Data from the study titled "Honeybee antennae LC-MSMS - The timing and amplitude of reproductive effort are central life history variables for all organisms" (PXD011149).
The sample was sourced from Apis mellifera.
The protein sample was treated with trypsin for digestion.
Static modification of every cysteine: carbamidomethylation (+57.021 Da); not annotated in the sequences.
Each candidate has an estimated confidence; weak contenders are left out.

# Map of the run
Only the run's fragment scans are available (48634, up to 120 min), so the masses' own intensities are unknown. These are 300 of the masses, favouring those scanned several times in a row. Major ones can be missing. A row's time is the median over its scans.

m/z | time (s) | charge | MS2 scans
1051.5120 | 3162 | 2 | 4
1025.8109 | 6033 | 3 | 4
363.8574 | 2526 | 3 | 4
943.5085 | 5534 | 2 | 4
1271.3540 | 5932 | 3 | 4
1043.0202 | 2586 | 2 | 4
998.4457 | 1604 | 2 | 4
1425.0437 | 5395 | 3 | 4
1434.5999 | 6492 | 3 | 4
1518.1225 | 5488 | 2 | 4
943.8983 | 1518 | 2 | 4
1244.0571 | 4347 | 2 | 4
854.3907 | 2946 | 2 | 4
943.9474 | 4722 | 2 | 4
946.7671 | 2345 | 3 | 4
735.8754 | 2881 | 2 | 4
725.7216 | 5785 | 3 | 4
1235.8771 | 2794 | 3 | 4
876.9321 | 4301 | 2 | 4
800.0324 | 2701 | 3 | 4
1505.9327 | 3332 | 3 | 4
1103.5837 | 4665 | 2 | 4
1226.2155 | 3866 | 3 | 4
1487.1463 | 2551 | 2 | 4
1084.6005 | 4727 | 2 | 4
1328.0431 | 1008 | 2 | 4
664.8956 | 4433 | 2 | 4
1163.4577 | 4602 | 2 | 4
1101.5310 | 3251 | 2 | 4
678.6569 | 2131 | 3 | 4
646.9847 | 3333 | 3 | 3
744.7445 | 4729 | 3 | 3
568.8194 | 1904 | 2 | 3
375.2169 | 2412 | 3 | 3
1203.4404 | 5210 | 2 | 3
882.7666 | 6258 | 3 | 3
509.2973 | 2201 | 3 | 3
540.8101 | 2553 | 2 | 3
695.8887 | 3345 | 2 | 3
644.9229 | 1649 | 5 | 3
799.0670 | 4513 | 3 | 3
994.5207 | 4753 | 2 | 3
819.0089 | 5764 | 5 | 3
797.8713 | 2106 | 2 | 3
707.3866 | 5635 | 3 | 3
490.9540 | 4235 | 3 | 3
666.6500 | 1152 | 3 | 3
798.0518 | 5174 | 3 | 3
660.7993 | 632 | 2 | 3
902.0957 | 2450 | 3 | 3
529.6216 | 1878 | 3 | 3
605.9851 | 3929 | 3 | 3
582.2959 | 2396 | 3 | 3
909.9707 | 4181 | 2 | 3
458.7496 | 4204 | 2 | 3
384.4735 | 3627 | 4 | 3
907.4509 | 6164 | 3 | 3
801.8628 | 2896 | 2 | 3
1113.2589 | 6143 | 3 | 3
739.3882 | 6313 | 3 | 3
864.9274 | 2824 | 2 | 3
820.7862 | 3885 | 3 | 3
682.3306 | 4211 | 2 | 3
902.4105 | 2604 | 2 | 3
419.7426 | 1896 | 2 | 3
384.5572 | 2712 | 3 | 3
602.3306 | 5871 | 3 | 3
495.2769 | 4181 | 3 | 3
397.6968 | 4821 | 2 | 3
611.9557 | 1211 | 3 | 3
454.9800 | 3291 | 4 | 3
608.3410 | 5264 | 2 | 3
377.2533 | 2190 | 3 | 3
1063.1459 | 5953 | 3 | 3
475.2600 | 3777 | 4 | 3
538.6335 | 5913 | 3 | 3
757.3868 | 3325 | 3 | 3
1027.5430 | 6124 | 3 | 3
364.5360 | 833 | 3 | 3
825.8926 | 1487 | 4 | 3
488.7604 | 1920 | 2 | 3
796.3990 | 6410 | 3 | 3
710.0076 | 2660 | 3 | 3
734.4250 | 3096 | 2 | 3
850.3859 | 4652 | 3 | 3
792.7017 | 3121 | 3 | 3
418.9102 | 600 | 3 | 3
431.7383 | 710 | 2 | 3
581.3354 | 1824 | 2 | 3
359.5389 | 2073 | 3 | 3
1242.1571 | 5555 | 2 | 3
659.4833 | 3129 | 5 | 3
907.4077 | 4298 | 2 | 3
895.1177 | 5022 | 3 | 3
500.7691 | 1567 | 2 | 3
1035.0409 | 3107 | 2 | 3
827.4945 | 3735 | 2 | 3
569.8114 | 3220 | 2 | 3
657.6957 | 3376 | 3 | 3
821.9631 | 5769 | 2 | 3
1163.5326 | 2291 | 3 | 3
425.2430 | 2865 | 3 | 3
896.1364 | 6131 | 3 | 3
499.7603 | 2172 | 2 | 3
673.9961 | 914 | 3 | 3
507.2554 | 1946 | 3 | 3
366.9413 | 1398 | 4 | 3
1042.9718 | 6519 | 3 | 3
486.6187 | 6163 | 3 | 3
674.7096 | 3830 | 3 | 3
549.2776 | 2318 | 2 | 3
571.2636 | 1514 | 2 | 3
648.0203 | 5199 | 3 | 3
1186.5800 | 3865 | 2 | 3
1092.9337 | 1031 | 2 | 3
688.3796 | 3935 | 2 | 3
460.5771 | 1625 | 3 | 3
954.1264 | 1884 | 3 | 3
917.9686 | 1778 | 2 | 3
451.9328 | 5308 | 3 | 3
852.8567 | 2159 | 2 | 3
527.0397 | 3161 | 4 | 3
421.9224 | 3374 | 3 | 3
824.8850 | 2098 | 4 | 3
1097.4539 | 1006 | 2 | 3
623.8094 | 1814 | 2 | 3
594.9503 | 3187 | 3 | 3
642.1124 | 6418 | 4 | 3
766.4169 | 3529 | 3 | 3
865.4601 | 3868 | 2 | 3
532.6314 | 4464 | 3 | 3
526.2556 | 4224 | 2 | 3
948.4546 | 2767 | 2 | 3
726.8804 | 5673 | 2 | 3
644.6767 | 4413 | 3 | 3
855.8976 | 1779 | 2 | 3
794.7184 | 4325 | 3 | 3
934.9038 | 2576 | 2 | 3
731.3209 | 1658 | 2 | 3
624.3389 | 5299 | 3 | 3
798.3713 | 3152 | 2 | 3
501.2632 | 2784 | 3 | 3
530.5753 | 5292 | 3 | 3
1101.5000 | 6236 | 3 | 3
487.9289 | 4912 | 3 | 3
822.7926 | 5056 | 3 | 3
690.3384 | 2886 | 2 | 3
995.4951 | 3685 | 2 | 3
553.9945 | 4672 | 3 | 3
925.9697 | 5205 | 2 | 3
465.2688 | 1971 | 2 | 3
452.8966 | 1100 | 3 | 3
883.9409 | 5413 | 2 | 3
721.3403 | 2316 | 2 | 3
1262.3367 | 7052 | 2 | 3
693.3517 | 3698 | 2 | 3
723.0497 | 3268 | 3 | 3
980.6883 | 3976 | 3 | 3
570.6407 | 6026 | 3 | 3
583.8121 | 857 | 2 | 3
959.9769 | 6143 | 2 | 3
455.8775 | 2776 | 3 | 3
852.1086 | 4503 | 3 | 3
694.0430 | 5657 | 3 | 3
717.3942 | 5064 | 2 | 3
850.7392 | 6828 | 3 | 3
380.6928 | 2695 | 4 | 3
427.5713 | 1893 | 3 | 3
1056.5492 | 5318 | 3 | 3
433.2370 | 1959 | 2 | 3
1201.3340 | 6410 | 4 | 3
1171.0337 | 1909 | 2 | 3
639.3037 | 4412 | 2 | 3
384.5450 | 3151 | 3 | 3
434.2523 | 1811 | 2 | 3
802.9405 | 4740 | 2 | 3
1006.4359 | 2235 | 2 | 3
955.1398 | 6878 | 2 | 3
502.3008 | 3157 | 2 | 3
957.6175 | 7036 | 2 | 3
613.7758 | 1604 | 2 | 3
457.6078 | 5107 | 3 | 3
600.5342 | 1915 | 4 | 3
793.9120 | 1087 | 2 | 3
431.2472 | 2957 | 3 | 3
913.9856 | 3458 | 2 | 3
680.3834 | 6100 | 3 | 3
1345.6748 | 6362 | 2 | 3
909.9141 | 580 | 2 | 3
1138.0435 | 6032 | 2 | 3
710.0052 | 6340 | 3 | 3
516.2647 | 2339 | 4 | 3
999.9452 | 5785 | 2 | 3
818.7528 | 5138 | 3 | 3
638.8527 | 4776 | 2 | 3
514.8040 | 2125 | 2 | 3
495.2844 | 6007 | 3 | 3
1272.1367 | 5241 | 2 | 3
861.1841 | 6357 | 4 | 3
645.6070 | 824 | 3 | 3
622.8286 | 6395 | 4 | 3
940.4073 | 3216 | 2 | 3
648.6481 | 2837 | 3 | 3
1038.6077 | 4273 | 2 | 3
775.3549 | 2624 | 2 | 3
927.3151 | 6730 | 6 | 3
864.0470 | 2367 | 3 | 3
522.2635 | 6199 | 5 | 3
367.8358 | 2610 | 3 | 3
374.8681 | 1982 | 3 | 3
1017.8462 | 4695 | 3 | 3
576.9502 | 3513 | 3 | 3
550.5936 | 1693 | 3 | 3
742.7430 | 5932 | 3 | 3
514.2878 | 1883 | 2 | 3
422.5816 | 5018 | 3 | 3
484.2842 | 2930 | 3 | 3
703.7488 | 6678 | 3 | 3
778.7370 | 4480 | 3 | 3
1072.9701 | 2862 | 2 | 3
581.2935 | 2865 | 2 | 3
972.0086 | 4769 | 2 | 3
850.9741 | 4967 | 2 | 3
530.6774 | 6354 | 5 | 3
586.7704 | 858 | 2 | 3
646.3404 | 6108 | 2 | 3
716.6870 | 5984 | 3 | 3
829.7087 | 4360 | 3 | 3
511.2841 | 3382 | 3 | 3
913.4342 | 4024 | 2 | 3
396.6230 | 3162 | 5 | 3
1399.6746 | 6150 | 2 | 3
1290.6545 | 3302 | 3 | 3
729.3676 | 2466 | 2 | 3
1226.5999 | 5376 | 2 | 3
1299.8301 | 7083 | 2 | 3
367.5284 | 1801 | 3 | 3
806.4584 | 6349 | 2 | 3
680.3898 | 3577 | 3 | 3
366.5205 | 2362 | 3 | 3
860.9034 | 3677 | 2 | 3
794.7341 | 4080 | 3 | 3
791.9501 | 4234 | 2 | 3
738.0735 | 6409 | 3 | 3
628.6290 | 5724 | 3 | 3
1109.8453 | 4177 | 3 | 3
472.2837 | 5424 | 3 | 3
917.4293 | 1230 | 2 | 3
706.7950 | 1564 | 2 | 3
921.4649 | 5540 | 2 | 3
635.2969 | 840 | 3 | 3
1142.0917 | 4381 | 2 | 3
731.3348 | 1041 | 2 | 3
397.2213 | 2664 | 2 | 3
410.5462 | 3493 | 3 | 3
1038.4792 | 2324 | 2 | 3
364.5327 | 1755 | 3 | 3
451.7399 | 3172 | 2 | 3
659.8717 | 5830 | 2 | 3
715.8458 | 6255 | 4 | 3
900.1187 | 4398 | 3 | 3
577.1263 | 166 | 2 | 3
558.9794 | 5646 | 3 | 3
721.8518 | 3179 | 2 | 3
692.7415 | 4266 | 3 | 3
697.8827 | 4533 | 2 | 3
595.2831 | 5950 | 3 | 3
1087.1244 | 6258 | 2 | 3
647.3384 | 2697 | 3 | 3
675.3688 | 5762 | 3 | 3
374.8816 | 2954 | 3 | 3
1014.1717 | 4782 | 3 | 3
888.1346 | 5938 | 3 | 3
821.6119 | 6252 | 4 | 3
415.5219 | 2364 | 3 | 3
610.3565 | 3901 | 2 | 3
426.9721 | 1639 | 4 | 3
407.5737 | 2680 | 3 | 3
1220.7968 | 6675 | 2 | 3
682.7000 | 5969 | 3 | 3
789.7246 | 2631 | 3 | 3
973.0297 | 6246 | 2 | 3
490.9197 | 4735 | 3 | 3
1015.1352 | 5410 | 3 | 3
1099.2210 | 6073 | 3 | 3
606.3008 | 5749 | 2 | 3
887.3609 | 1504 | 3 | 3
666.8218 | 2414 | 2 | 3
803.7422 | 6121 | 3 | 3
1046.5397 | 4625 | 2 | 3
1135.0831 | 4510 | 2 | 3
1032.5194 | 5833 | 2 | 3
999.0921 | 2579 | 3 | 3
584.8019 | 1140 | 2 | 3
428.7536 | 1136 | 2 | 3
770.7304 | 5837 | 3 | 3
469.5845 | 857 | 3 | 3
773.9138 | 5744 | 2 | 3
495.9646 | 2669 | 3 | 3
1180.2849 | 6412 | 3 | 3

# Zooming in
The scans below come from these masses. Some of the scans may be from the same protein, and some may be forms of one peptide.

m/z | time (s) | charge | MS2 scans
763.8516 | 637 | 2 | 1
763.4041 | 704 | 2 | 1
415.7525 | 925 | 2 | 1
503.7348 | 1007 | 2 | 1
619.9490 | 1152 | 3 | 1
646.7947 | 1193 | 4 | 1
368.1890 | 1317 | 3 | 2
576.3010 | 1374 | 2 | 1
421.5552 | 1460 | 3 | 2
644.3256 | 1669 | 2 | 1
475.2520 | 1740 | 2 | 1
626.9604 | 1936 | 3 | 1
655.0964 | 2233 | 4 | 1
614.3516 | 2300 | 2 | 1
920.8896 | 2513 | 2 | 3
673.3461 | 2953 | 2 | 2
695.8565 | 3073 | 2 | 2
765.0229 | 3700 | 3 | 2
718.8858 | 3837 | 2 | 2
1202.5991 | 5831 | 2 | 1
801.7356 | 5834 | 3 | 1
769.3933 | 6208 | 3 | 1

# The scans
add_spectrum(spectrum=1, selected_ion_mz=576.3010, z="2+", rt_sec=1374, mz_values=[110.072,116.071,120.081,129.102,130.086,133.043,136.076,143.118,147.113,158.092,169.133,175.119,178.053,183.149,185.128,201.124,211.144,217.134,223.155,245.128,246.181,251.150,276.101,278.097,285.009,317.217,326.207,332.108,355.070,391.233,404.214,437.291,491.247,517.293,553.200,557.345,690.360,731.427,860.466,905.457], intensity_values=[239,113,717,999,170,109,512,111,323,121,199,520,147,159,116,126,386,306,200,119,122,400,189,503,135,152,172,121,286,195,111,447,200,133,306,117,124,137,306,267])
Proposed peptide: FVNTLSEDVK
Confidence: good
From: Mesencephalic astrocyte-derived neurotrophic factor homolog (552645, A0A7M7RB56)
Labelled peaks: 147.113: y1; 246.181: y2; 690.360: y6; 905.457: y8; 129.102: y1-H2O; 130.086: y1-NH3; 120.081: immonium F

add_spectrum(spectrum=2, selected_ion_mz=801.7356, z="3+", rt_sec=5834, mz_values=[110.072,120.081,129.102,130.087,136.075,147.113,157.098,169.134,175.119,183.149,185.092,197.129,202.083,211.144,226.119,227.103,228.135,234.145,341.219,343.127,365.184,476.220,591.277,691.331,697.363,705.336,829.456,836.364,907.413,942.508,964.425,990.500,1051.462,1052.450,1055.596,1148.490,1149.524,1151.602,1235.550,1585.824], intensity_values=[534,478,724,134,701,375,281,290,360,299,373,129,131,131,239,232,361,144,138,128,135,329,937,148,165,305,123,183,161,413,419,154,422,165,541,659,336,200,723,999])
Proposed peptide: SNGELTILNLISPSGAMNPEMSK
Confidence: firm
From: Protein seele (LOC410890, A0A7M7IT99)
Labelled peaks: 147.113: y1; 234.145: y2; 365.184: y3; 591.277: y5; 705.336: y6; 836.364: y7; 907.413: y8; 964.425: y9; 1051.462: y10; 1148.490: y11; 1235.550: y12; 202.083: b2; 129.102: y1-H2O; 130.087: y1-NH3; 476.220: y4-H2O; 697.363: b7-H2O; 341.219: internal-ILN

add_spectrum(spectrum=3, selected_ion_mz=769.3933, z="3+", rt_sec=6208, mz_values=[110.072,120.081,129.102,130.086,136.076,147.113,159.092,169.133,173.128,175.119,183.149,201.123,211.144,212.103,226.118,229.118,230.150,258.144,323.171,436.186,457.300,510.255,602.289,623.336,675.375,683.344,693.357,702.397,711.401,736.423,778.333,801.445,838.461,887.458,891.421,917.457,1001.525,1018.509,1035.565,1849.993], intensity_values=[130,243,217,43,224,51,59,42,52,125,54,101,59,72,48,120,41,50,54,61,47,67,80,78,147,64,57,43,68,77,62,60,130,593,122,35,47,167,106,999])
Proposed peptide: IPLAQSEVYVSDILDNICEK
Confidence: good
From: Protein seele (LOC410890, A0A7M7IT99)
Labelled peaks: 147.113: y1; 436.186: y3; 778.333: y6; 891.421: y7; 211.144: b2; 838.461: b8; 1001.525: b9; 129.102: y1-H2O; 130.086: y1-NH3; 258.144: y2-H2O; 183.149: a2; 136.076: immonium Y

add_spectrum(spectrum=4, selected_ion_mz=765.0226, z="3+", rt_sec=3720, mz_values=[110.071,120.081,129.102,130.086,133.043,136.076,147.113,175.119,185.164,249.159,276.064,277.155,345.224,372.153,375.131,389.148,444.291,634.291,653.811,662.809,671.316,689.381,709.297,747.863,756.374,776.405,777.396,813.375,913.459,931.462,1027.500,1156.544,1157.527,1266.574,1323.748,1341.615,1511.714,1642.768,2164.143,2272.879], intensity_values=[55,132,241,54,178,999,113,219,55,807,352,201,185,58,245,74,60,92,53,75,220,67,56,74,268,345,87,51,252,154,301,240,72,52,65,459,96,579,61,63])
Proposed peptide: YLCDVMGLGQENHSNMVGLR
Confidence: firm
From: Tetratricopeptide repeat protein 14 homolog isoform X1 (LOC726093, A0A7M7IQK5)
Labelled peaks: 175.119: y1; 345.224: y3; 444.291: y4; 689.381: y6; 776.405: y7; 913.459: y8; 1027.500: y9; 1156.544: y10; 1341.615: y12; 671.316: y12(2+); 1511.714: y14; 756.374: y14(2+); 1642.768: y15; 277.155: b2; 1266.574: b11; 634.291: y11-NH3(2+); 662.809: y12-NH3(2+); 747.863: y14-NH3(2+); 813.375: y15-NH3(2+); 249.159: a2; 276.064: internal-CD; 375.131: internal-CDV; 389.148: internal-LCD; 110.071: immonium H; 133.043: immonium C(cam); 136.076: immonium Y

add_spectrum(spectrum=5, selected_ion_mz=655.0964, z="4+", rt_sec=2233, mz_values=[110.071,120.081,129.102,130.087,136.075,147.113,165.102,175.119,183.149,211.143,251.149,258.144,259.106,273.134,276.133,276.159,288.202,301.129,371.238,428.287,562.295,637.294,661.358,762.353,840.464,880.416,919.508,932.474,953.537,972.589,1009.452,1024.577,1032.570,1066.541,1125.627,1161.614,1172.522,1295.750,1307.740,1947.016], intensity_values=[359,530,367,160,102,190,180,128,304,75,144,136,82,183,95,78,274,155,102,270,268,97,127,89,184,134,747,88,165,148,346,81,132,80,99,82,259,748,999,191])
Proposed peptide: FQPIGQSGNAGAGHPPEPPRPPPLAK
Confidence: good
From: Tetratricopeptide repeat protein 14 homolog isoform X1 (LOC726093, A0A7M7IQK5)
Labelled peaks: 147.113: y1; 428.287: y4; 972.589: y9; 1295.750: y12; 1947.016: y20; 1066.541: y22(2+); 276.133: b2; 129.102: y1-H2O; 130.087: y1-NH3; 259.106: b2-NH3; 110.071: immonium H; 120.081: immonium F

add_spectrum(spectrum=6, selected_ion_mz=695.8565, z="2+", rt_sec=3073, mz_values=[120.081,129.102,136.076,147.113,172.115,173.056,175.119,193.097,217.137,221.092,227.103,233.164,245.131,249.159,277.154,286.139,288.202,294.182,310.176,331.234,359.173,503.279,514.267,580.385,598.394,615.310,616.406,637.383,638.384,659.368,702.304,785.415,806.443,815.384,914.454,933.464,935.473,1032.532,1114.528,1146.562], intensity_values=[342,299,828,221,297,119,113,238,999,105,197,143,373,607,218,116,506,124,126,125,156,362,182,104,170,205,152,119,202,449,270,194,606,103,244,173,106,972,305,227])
Proposed peptide: MLNPEFGVGDIAK
Confidence: firm
From: High mobility group protein DSP1 (LOC725551, A0A7M7L1Y4)
Labelled peaks: 147.113: y1; 331.234: y3; 503.279: y5; 659.368: y7; 806.443: y8; 935.473: y9; 1032.532: y10; 1146.562: y11; 245.131: b2; 359.173: b3; 129.102: y1-H2O; 217.137: a2; 173.056: internal-GD; 227.103: internal-PE; 286.139: internal-GDI; 120.081: immonium F

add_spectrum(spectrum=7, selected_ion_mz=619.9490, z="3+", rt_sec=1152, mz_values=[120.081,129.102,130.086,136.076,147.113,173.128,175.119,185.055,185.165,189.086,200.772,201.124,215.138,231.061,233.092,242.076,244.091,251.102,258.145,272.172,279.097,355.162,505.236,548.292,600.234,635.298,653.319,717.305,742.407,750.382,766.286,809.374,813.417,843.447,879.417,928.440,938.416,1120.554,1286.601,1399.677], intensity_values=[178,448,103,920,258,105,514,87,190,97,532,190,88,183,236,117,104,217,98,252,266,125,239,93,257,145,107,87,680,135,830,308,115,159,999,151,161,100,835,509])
Proposed peptide: YDAEMQNYTPPKGESK
Confidence: good
From: High mobility group protein DSP1 (LOC725551, A0A7M7L1Y4)
Labelled peaks: 147.113: y1; 742.407: y7; 843.447: y8; 1120.554: y10; 279.097: b2; 129.102: y1-H2O; 130.086: y1-NH3; 251.102: a2; 136.076: immonium Y

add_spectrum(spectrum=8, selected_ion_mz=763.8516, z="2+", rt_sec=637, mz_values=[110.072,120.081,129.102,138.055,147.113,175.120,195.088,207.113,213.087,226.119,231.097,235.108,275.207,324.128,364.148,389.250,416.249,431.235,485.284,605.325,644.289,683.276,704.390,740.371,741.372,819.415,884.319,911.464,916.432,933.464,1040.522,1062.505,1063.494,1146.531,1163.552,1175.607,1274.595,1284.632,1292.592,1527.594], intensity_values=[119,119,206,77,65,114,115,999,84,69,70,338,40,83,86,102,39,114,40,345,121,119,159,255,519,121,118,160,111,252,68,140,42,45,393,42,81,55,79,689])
Proposed peptide: SFETENDVSENKK
Confidence: firm
From: Tetratricopeptide repeat protein 14 homolog isoform X1 (LOC726093, A0A7M7IQK5)
Labelled peaks: 147.113: y1; 275.207: y2; 389.250: y3; 605.325: y5; 704.390: y6; 819.415: y7; 933.464: y8; 1062.505: y9; 1163.552: y10; 1292.592: y11; 235.108: b2; 364.148: b3; 129.102: y1-H2O; 916.432: y8-NH3; 1146.531: y10-NH3; 1274.595: y11-H2O; 207.113: a2; 213.087: internal-ET-H2O; 231.097: internal-ET; 120.081: immonium F

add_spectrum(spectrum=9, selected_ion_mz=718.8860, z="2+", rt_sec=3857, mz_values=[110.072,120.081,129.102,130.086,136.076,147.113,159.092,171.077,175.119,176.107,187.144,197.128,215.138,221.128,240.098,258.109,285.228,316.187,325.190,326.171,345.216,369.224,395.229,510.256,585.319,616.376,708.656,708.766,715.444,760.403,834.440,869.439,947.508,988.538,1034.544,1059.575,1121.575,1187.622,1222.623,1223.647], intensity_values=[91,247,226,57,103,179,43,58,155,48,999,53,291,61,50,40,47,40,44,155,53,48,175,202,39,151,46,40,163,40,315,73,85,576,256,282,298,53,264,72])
Proposed peptide: TLTSSLNPLDTFK
Confidence: firm
From: Tetratricopeptide repeat protein 14 homolog isoform X1 (LOC726093, A0A7M7IQK5)
Labelled peaks: 147.113: y1; 395.229: y3; 510.256: y4; 834.440: y7; 947.508: y8; 1034.544: y9; 1121.575: y10; 1222.623: y11; 215.138: b2; 316.187: b3; 129.102: y1-H2O; 130.086: y1-NH3; 197.128: b2-H2O; 585.319: b6-H2O; 187.144: a2; 326.171: internal-PLD; 120.081: immonium F

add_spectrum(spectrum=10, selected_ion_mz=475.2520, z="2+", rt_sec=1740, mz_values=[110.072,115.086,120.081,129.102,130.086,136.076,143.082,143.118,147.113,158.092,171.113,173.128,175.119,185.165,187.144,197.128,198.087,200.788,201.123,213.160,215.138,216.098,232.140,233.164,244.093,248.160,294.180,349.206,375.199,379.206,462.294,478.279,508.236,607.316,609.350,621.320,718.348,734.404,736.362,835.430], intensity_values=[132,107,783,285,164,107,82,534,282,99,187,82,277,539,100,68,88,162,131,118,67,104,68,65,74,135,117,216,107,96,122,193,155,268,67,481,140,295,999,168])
Proposed peptide: NTILMMAR
Confidence: good
From: V-type proton ATPase subunit (552410, A0A7M7RAU5)
Labelled peaks: 175.119: y1; 508.236: y4; 621.320: y5; 734.404: y6; 216.098: b2; 158.092: y1-NH3; 198.087: b2-H2O

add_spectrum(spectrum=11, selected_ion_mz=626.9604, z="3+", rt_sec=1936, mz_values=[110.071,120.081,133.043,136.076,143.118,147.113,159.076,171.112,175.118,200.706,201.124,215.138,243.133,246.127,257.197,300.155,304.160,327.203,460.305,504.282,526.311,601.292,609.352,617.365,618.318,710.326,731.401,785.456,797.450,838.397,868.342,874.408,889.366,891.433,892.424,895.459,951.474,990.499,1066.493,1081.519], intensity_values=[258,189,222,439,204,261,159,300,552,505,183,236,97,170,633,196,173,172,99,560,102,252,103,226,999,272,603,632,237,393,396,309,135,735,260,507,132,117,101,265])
Proposed peptide: LKNDECEVCINTVER
Confidence: firm
From: Mesencephalic astrocyte-derived neurotrophic factor homolog (552645, A0A7M7RB56)
Labelled peaks: 175.118: y1; 304.160: y2; 618.318: y5; 731.401: y6; 891.433: y7; 990.499: y8; 889.366: b7; 601.292: y5-NH3; 874.408: y7-NH3; 133.043: immonium C(cam)

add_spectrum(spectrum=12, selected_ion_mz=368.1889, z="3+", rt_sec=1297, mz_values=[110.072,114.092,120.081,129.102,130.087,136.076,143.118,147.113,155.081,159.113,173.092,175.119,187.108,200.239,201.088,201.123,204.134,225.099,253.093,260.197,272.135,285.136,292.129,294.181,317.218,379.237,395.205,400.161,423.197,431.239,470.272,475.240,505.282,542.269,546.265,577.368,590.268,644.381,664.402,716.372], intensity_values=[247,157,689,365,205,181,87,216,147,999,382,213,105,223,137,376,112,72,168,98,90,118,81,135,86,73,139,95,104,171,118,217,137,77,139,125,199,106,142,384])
Proposed peptide: SVAEGIDHFK
Confidence: firm
From: Tetratricopeptide repeat protein 14 homolog isoform X1 (LOC726093, A0A7M7IQK5)
Labelled peaks: 147.113: y1; 294.181: y2; 431.239: y3; 546.265: y4; 716.372: y6; 187.108: b2; 129.102: y1-H2O; 130.087: y1-NH3; 159.113: a2; 173.092: internal-AE-CO; 201.088: internal-AE; 225.099: internal-DH-CO; 253.093: internal-DH; 285.136: internal-HF; 400.161: internal-DHF; 423.197: internal-GIDH; 110.072: immonium H; 120.081: immonium F

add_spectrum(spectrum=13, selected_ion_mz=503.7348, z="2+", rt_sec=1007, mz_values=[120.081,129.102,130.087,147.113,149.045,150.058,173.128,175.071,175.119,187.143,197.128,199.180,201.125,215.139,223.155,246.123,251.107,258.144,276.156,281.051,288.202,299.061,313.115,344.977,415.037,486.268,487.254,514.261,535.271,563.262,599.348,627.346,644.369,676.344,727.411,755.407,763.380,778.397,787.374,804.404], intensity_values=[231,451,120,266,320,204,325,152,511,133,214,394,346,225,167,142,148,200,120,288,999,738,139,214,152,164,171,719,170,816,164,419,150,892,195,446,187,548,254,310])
Proposed peptide: DSQICDLR
Confidence: firm
From: Mesencephalic astrocyte-derived neurotrophic factor homolog (552645, A0A7M7RB56)
Labelled peaks: 175.119: y1; 288.202: y2; 563.262: y4; 676.344: y5; 804.404: y6; 787.374: y6-NH3; 313.115: b3-H2O; 175.071: a2

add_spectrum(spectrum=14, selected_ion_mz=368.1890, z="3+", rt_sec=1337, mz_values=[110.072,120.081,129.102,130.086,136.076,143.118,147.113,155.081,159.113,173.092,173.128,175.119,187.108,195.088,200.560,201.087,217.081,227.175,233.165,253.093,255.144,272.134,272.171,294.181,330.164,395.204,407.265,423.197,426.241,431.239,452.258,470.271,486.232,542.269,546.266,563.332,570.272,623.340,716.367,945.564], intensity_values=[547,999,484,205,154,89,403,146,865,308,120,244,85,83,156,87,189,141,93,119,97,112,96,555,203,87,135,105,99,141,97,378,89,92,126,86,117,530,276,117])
The same precursor as scan 12. Recurring here: scan 12's b2, y1, y2, y3, y4 and y6.
Proposed peptide: SVAEGIDHFK
Confidence: firm
From: Tetratricopeptide repeat protein 14 homolog isoform X1 (LOC726093, A0A7M7IQK5)
Labelled peaks: 147.113: y1; 294.181: y2; 431.239: y3; 546.266: y4; 716.367: y6; 187.108: b2; 129.102: y1-H2O; 130.086: y1-NH3; 159.113: a2; 173.092: internal-AE-CO; 201.087: internal-AE; 253.093: internal-DH; 423.197: internal-GIDH; 110.072: immonium H; 120.081: immonium F

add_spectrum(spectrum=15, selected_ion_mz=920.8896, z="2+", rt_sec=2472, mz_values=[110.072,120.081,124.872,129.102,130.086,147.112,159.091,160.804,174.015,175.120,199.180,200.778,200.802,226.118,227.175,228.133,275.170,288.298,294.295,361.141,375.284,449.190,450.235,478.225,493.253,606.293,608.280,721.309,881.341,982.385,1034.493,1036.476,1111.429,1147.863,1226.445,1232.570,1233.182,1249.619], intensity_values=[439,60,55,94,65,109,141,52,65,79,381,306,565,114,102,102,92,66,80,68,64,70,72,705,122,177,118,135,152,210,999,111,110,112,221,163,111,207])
Proposed peptide: ILSDWDETCDGCIEK
Confidence: firm
From: Mesencephalic astrocyte-derived neurotrophic factor homolog (552645, A0A7M7RB56)
Labelled peaks: 147.112: y1; 606.293: y5; 721.309: y6; 881.341: y7; 982.385: y8; 1111.429: y9; 1226.445: y10; 227.175: b2; 129.102: y1-H2O; 130.086: y1-NH3; 199.180: a2; 159.091: immonium W

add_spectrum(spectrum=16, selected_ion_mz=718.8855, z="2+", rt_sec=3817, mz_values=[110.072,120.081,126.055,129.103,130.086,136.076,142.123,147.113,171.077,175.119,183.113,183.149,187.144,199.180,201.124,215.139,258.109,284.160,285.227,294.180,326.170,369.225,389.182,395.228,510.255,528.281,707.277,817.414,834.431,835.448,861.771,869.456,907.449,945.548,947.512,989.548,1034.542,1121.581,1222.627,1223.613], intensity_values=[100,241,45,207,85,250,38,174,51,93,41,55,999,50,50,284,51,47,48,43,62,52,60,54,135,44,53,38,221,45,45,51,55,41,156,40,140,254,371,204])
Same precursor as scan 9. The peaks in common include scan 9's y1, y3, y4, y7, y8, y9, y10 and y11.
Proposed peptide: TLTSSLNPLDTFK
Confidence: firm
From: Tetratricopeptide repeat protein 14 homolog isoform X1 (LOC726093, A0A7M7IQK5)
Labelled peaks: 147.113: y1; 294.180: y2; 395.228: y3; 510.255: y4; 834.431: y7; 947.512: y8; 1034.542: y9; 1121.581: y10; 1222.627: y11; 215.139: b2; 129.103: y1-H2O; 130.086: y1-NH3; 817.414: y7-NH3; 187.144: a2; 183.113: internal-SL-H2O; 201.124: internal-SL; 326.170: internal-PLD; 120.081: immonium F

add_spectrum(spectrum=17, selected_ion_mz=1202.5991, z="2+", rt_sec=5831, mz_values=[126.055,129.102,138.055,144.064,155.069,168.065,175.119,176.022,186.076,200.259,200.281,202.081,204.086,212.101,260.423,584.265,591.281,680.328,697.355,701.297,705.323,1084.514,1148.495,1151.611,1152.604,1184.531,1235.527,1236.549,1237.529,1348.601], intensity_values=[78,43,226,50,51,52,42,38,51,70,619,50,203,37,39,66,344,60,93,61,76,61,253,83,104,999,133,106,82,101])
Proposed peptide: SNGELTILNLISPSGAMNPEMSK at M+1
Confidence: good
From: Protein seele (LOC410890, A0A7M7IT99)
Labelled peaks: 591.281: y5; 705.323: y6; 1148.495: y11; 1235.527: y12; 1348.601: y13; 202.081: b2; 129.102: y1-H2O; 584.265: b6-H2O; 697.355: b7-H2O; 1151.611: b11-NH3; 1152.604: b11-NH3 iso1

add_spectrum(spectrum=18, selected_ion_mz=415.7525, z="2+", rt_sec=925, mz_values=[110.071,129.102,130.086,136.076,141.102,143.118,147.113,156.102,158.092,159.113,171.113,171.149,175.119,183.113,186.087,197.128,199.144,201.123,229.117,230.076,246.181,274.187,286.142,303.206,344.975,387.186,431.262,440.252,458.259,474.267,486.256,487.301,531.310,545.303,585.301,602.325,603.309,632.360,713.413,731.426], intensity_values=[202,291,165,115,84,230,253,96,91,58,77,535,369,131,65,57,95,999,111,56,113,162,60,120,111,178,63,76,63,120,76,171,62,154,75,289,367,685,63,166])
Proposed peptide: VVTDLGVK
Confidence: good
From: Tetratricopeptide repeat protein 14 homolog isoform X1 (LOC726093, A0A7M7IQK5)
Labelled peaks: 147.113: y1; 246.181: y2; 303.206: y3; 531.310: y5; 632.360: y6; 731.426: y7; 199.144: b2; 129.102: y1-H2O; 130.086: y1-NH3; 713.413: y7-H2O; 171.149: a2; 286.142: internal-DLG; 387.186: internal-TDLG

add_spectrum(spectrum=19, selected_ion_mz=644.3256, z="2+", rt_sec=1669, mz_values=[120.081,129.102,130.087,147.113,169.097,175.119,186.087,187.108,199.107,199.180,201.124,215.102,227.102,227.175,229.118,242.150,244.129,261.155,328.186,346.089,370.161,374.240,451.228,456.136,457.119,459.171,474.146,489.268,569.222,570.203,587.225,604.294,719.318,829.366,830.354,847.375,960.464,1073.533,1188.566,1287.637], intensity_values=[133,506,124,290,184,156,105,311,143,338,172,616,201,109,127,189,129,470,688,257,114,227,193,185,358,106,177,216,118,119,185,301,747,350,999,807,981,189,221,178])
Proposed peptide: VDIIQDDDLNK
Confidence: firm
From: Protein seele (LOC410890, A0A7M7IT99)
Labelled peaks: 147.113: y1; 261.155: y2; 374.240: y3; 489.268: y4; 604.294: y5; 719.318: y6; 847.375: y7; 960.464: y8; 1073.533: y9; 1188.566: y10; 215.102: b2; 328.186: b3; 129.102: y1-H2O; 130.087: y1-NH3; 244.129: y2-NH3; 829.366: y7-H2O; 830.354: y7-NH3; 187.108: a2; 1287.637: precursor; 199.180: internal-II-CO; 201.124: internal-DI-CO; 227.175: internal-II; 229.118: internal-DI; 242.150: internal-IQ; 346.089: internal-DDD; 459.171: internal-DDDL; 474.146: internal-QDDD

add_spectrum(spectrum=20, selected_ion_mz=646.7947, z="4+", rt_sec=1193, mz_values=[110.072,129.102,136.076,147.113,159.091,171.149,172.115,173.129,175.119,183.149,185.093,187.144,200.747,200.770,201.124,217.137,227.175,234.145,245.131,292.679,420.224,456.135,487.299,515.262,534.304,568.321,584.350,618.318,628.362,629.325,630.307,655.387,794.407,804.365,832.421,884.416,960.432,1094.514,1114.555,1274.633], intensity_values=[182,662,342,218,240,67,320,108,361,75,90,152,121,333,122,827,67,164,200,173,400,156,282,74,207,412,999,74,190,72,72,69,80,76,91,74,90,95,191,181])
Proposed peptide: MLEGGDDVMEHQQGSGGSNAPPSKR
Confidence: good
From: Tetratricopeptide repeat protein 14 homolog isoform X1 (LOC726093, A0A7M7IQK5)
Labelled peaks: 175.119: y1; 487.299: y4; 584.350: y5; 292.679: y5(2+); 655.387: y6; 1114.555: y12; 884.416: y17(2+); 245.131: b2; 420.224: y8-NH3(2+); 217.137: a2; 185.093: internal-PS; 110.072: immonium H

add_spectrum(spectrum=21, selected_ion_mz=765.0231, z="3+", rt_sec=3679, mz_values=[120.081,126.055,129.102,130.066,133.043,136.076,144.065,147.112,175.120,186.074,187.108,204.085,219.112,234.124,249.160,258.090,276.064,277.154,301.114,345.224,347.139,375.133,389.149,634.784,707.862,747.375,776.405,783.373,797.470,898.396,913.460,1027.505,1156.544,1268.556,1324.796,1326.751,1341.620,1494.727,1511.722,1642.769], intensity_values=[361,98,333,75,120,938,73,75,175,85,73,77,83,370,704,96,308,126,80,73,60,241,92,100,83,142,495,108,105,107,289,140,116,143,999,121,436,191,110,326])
Same precursor as scan 4. Recurring here: that scan's y3, y7, y8, y9, y10, y12, y14 and y15.
Proposed peptide: YLCDVMGLGQENHSNMVGLR
Confidence: firm
From: Tetratricopeptide repeat protein 14 homolog isoform X1 (LOC726093, A0A7M7IQK5)
Labelled peaks: 175.120: y1; 345.224: y3; 776.405: y7; 913.460: y8; 1027.505: y9; 1156.544: y10; 1341.620: y12; 1511.722: y14; 1642.769: y15; 277.154: b2; 747.375: y14-H2O(2+); 249.160: a2; 276.064: internal-CD; 375.133: internal-CDV; 389.149: internal-LCD; 133.043: immonium C(cam); 136.076: immonium Y

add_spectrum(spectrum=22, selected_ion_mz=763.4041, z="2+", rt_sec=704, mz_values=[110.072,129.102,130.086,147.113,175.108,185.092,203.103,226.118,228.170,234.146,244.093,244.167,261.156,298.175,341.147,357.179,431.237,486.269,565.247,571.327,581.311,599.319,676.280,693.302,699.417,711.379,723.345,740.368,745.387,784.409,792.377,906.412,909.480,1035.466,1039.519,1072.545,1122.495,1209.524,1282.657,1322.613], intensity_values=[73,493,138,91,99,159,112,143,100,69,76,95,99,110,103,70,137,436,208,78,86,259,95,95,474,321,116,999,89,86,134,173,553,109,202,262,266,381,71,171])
Proposed peptide: EPVKYPTPQPQNK
Confidence: firm
From: Tetratricopeptide repeat protein 14 homolog isoform X1 (LOC726093, A0A7M7IQK5)
Labelled peaks: 147.113: y1; 261.156: y2; 486.269: y4; 711.379: y6; 909.480: y8; 1072.545: y9; 129.102: y1-H2O; 130.086: y1-NH3; 599.319: b5-H2O; 298.175: a3
Likely interfering peptide: TTLSSENVQSDESK, 2+, precursor 762.85. Ions: 203.103: b2; 234.146: y2; 565.247: y5; 693.302: y6; 792.377: y7; 906.412: y8; 1035.466: y9; 1122.495: y10; 1209.524: y11; 1322.613: y12

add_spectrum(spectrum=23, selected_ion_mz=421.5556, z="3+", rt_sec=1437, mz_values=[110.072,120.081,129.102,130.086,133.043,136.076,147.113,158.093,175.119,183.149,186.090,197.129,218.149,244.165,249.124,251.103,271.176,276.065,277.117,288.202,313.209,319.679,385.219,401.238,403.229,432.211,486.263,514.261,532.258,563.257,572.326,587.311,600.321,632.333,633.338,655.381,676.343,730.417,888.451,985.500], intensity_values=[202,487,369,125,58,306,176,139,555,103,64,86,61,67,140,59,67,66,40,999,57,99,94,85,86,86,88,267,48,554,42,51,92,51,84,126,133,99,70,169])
Against scan 13, this peptide measures about 256.19 Da heavier. Recurring here: scan 13's y1, y2, y4 and y5.
Proposed peptide: KKDSQICDLR
Confidence: firm
From: Mesencephalic astrocyte-derived neurotrophic factor homolog (552645, A0A7M7RB56)
Labelled peaks: 175.119: y1; 288.202: y2; 403.229: y3; 563.257: y4; 676.343: y5; 129.102: b2(2+); 587.311: b5; 158.093: y1-NH3; 271.176: y2-NH3; 385.219: y3-H2O; 276.065: internal-CD; 133.043: immonium C(cam)

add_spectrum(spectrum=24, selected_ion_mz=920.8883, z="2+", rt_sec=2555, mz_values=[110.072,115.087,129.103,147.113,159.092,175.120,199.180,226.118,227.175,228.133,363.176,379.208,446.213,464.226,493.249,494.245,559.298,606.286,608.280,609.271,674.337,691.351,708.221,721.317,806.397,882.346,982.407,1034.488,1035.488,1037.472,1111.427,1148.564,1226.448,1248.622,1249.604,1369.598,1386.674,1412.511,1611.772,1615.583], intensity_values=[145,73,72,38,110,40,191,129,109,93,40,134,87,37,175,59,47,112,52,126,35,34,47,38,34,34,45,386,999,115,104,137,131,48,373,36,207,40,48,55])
Same precursor as scan 15. Shared peaks include scan 15's b2, y1, y5, y6, y8, y9 and y10.
Proposed peptide: ILSDWDETCDGCIEK
Confidence: firm
From: Mesencephalic astrocyte-derived neurotrophic factor homolog (552645, A0A7M7RB56)
Labelled peaks: 147.113: y1; 606.286: y5; 721.317: y6; 982.407: y8; 1111.427: y9; 1226.448: y10; 227.175: b2; 129.103: y1-H2O; 199.180: a2; 159.092: immonium W
Likely interfering peptide: INPQHTIPTIDDNGFR, 2+, precursor 919.46. Ions: 175.120: y1; 228.133: b2; 379.208: y3; 493.249: y4; 608.280: y5; 691.351: b6; 1034.488: y9; 1248.622: y11

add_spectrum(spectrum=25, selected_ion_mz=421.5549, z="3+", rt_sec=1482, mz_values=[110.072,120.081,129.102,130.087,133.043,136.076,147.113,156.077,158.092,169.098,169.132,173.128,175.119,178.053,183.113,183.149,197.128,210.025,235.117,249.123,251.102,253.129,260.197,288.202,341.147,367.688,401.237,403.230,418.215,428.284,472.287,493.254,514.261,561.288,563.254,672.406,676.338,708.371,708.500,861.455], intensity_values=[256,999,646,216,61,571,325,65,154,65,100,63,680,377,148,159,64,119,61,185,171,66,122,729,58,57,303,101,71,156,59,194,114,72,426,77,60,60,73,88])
The same precursor as scan 23. Recurring here: scan 23's b2(2+), y1, y2, y3, y4 and y5.
Proposed peptide: KKDSQICDLR
Confidence: firm
From: Mesencephalic astrocyte-derived neurotrophic factor homolog (552645, A0A7M7RB56)
Labelled peaks: 175.119: y1; 288.202: y2; 403.230: y3; 563.254: y4; 676.338: y5; 129.102: b2(2+); 158.092: y1-NH3; 133.043: immonium C(cam)

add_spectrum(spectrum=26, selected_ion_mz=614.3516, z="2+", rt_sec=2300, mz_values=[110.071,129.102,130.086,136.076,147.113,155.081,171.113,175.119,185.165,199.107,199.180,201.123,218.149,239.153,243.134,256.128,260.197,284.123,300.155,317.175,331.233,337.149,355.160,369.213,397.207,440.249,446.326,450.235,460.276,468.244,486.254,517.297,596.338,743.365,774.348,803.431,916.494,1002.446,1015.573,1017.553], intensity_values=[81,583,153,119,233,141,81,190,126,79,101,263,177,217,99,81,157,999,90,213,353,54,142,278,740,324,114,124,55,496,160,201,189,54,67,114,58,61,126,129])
Proposed peptide: LPTLDTAALNAK
Confidence: good
From: Tetratricopeptide repeat protein 14 homolog isoform X1 (LOC726093, A0A7M7IQK5)
Labelled peaks: 147.113: y1; 218.149: y2; 803.431: y8; 916.494: y9; 1017.553: y10; 129.102: y1-H2O; 130.086: y1-NH3; 201.123: y2-NH3

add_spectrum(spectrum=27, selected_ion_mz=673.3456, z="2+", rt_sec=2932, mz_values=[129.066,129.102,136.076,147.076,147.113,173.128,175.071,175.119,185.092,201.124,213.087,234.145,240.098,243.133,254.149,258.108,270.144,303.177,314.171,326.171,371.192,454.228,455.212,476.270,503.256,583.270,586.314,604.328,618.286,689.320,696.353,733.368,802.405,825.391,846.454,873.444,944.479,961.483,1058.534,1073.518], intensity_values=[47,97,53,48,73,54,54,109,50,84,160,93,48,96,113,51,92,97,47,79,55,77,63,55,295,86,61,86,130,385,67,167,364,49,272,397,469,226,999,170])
Proposed peptide: SSLPDLEQLESK
Confidence: firm
From: Tetratricopeptide repeat protein 14 homolog isoform X1 (LOC726093, A0A7M7IQK5)
Labelled peaks: 147.113: y1; 234.145: y2; 476.270: y4; 604.328: y5; 733.368: y6; 846.454: y7; 961.483: y8; 1058.534: y9; 586.314: y10(2+); 175.071: b2; 129.102: y1-H2O; 270.144: b3-H2O; 147.076: a2; 326.171: internal-LPD; 371.192: internal-LEQ; 455.212: internal-PDLE; 583.270: internal-PDLEQ; 696.353: internal-PDLEQL

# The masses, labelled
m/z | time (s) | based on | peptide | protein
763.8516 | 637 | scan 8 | SFETENDVSENKK | Tetratricopeptide repeat protein 14 homolog isoform X1 (A0A7M7IQK5)
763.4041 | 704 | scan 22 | EPVKYPTPQPQNK | Tetratricopeptide repeat protein 14 homolog isoform X1 (A0A7M7IQK5)
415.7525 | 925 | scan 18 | VVTDLGVK | Tetratricopeptide repeat protein 14 homolog isoform X1 (A0A7M7IQK5)
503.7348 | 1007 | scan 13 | DSQICDLR | Mesencephalic astrocyte-derived neurotrophic factor homolog (A0A7M7RB56)
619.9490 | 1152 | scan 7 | YDAEMQNYTPPKGESK | High mobility group protein DSP1 (A0A7M7L1Y4)
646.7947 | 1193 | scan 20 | MLEGGDDVMEHQQGSGGSNAPPSKR | Tetratricopeptide repeat protein 14 homolog isoform X1 (A0A7M7IQK5)
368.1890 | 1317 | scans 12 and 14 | SVAEGIDHFK | Tetratricopeptide repeat protein 14 homolog isoform X1 (A0A7M7IQK5)
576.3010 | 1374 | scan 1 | FVNTLSEDVK | Mesencephalic astrocyte-derived neurotrophic factor homolog (A0A7M7RB56)
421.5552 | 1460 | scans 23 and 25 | KKDSQICDLR | Mesencephalic astrocyte-derived neurotrophic factor homolog (A0A7M7RB56)
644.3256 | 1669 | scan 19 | VDIIQDDDLNK | Protein seele (A0A7M7IT99)
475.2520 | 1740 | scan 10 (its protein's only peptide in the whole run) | NTILMMAR | V-type proton ATPase subunit (A0A7M7RAU5) (rests on one peptide)
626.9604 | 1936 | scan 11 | LKNDECEVCINTVER | Mesencephalic astrocyte-derived neurotrophic factor homolog (A0A7M7RB56)
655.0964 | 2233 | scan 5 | FQPIGQSGNAGAGHPPEPPRPPPLAK | Tetratricopeptide repeat protein 14 homolog isoform X1 (A0A7M7IQK5)
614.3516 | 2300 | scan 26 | LPTLDTAALNAK | Tetratricopeptide repeat protein 14 homolog isoform X1 (A0A7M7IQK5)
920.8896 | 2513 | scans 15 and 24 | ILSDWDETCDGCIEK | Mesencephalic astrocyte-derived neurotrophic factor homolog (A0A7M7RB56)
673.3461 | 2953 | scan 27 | SSLPDLEQLESK | Tetratricopeptide repeat protein 14 homolog isoform X1 (A0A7M7IQK5)
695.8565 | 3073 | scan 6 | MLNPEFGVGDIAK | High mobility group protein DSP1 (A0A7M7L1Y4)
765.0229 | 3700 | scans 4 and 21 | YLCDVMGLGQENHSNMVGLR | Tetratricopeptide repeat protein 14 homolog isoform X1 (A0A7M7IQK5)
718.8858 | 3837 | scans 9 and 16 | TLTSSLNPLDTFK | Tetratricopeptide repeat protein 14 homolog isoform X1 (A0A7M7IQK5)
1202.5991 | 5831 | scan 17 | SNGELTILNLISPSGAMNPEMSK at M+1 | Protein seele (A0A7M7IT99)
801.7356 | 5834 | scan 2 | SNGELTILNLISPSGAMNPEMSK | Protein seele (A0A7M7IT99)
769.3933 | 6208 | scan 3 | IPLAQSEVYVSDILDNICEK | Protein seele (A0A7M7IT99)

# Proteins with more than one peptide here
- Scans 1, 11, 13, 15, 23, 24 and 25: 5 peptides of Mesencephalic astrocyte-derived neurotrophic factor homolog (552645, A0A7M7RB56). These scans cover residues 22-46, 107-116 and 139-153 of its 175 residues.
- Scans 2, 3, 17 and 19: 3 peptides of Protein seele (LOC410890, A0A7M7IT99). These scans cover residues 62-81 and 92-125 of its 187 residues.
- Scans 4, 5, 8, 9, 12, 14, 16, 18, 20, 21, 22, 26 and 27: 10 peptides of Tetratricopeptide repeat protein 14 homolog isoform X1 (LOC726093, A0A7M7IQK5). These scans cover residues 155-162, 262-281, 305-314, 424-449, 653-664, 772-783, 869-881, 910-935 and 1181-1205 of its 1273 residues.
- Scans 6 and 7: 2 peptides of High mobility group protein DSP1 (LOC725551, A0A7M7L1Y4). These scans cover residues 292-307 and 342-354 of its 420 residues.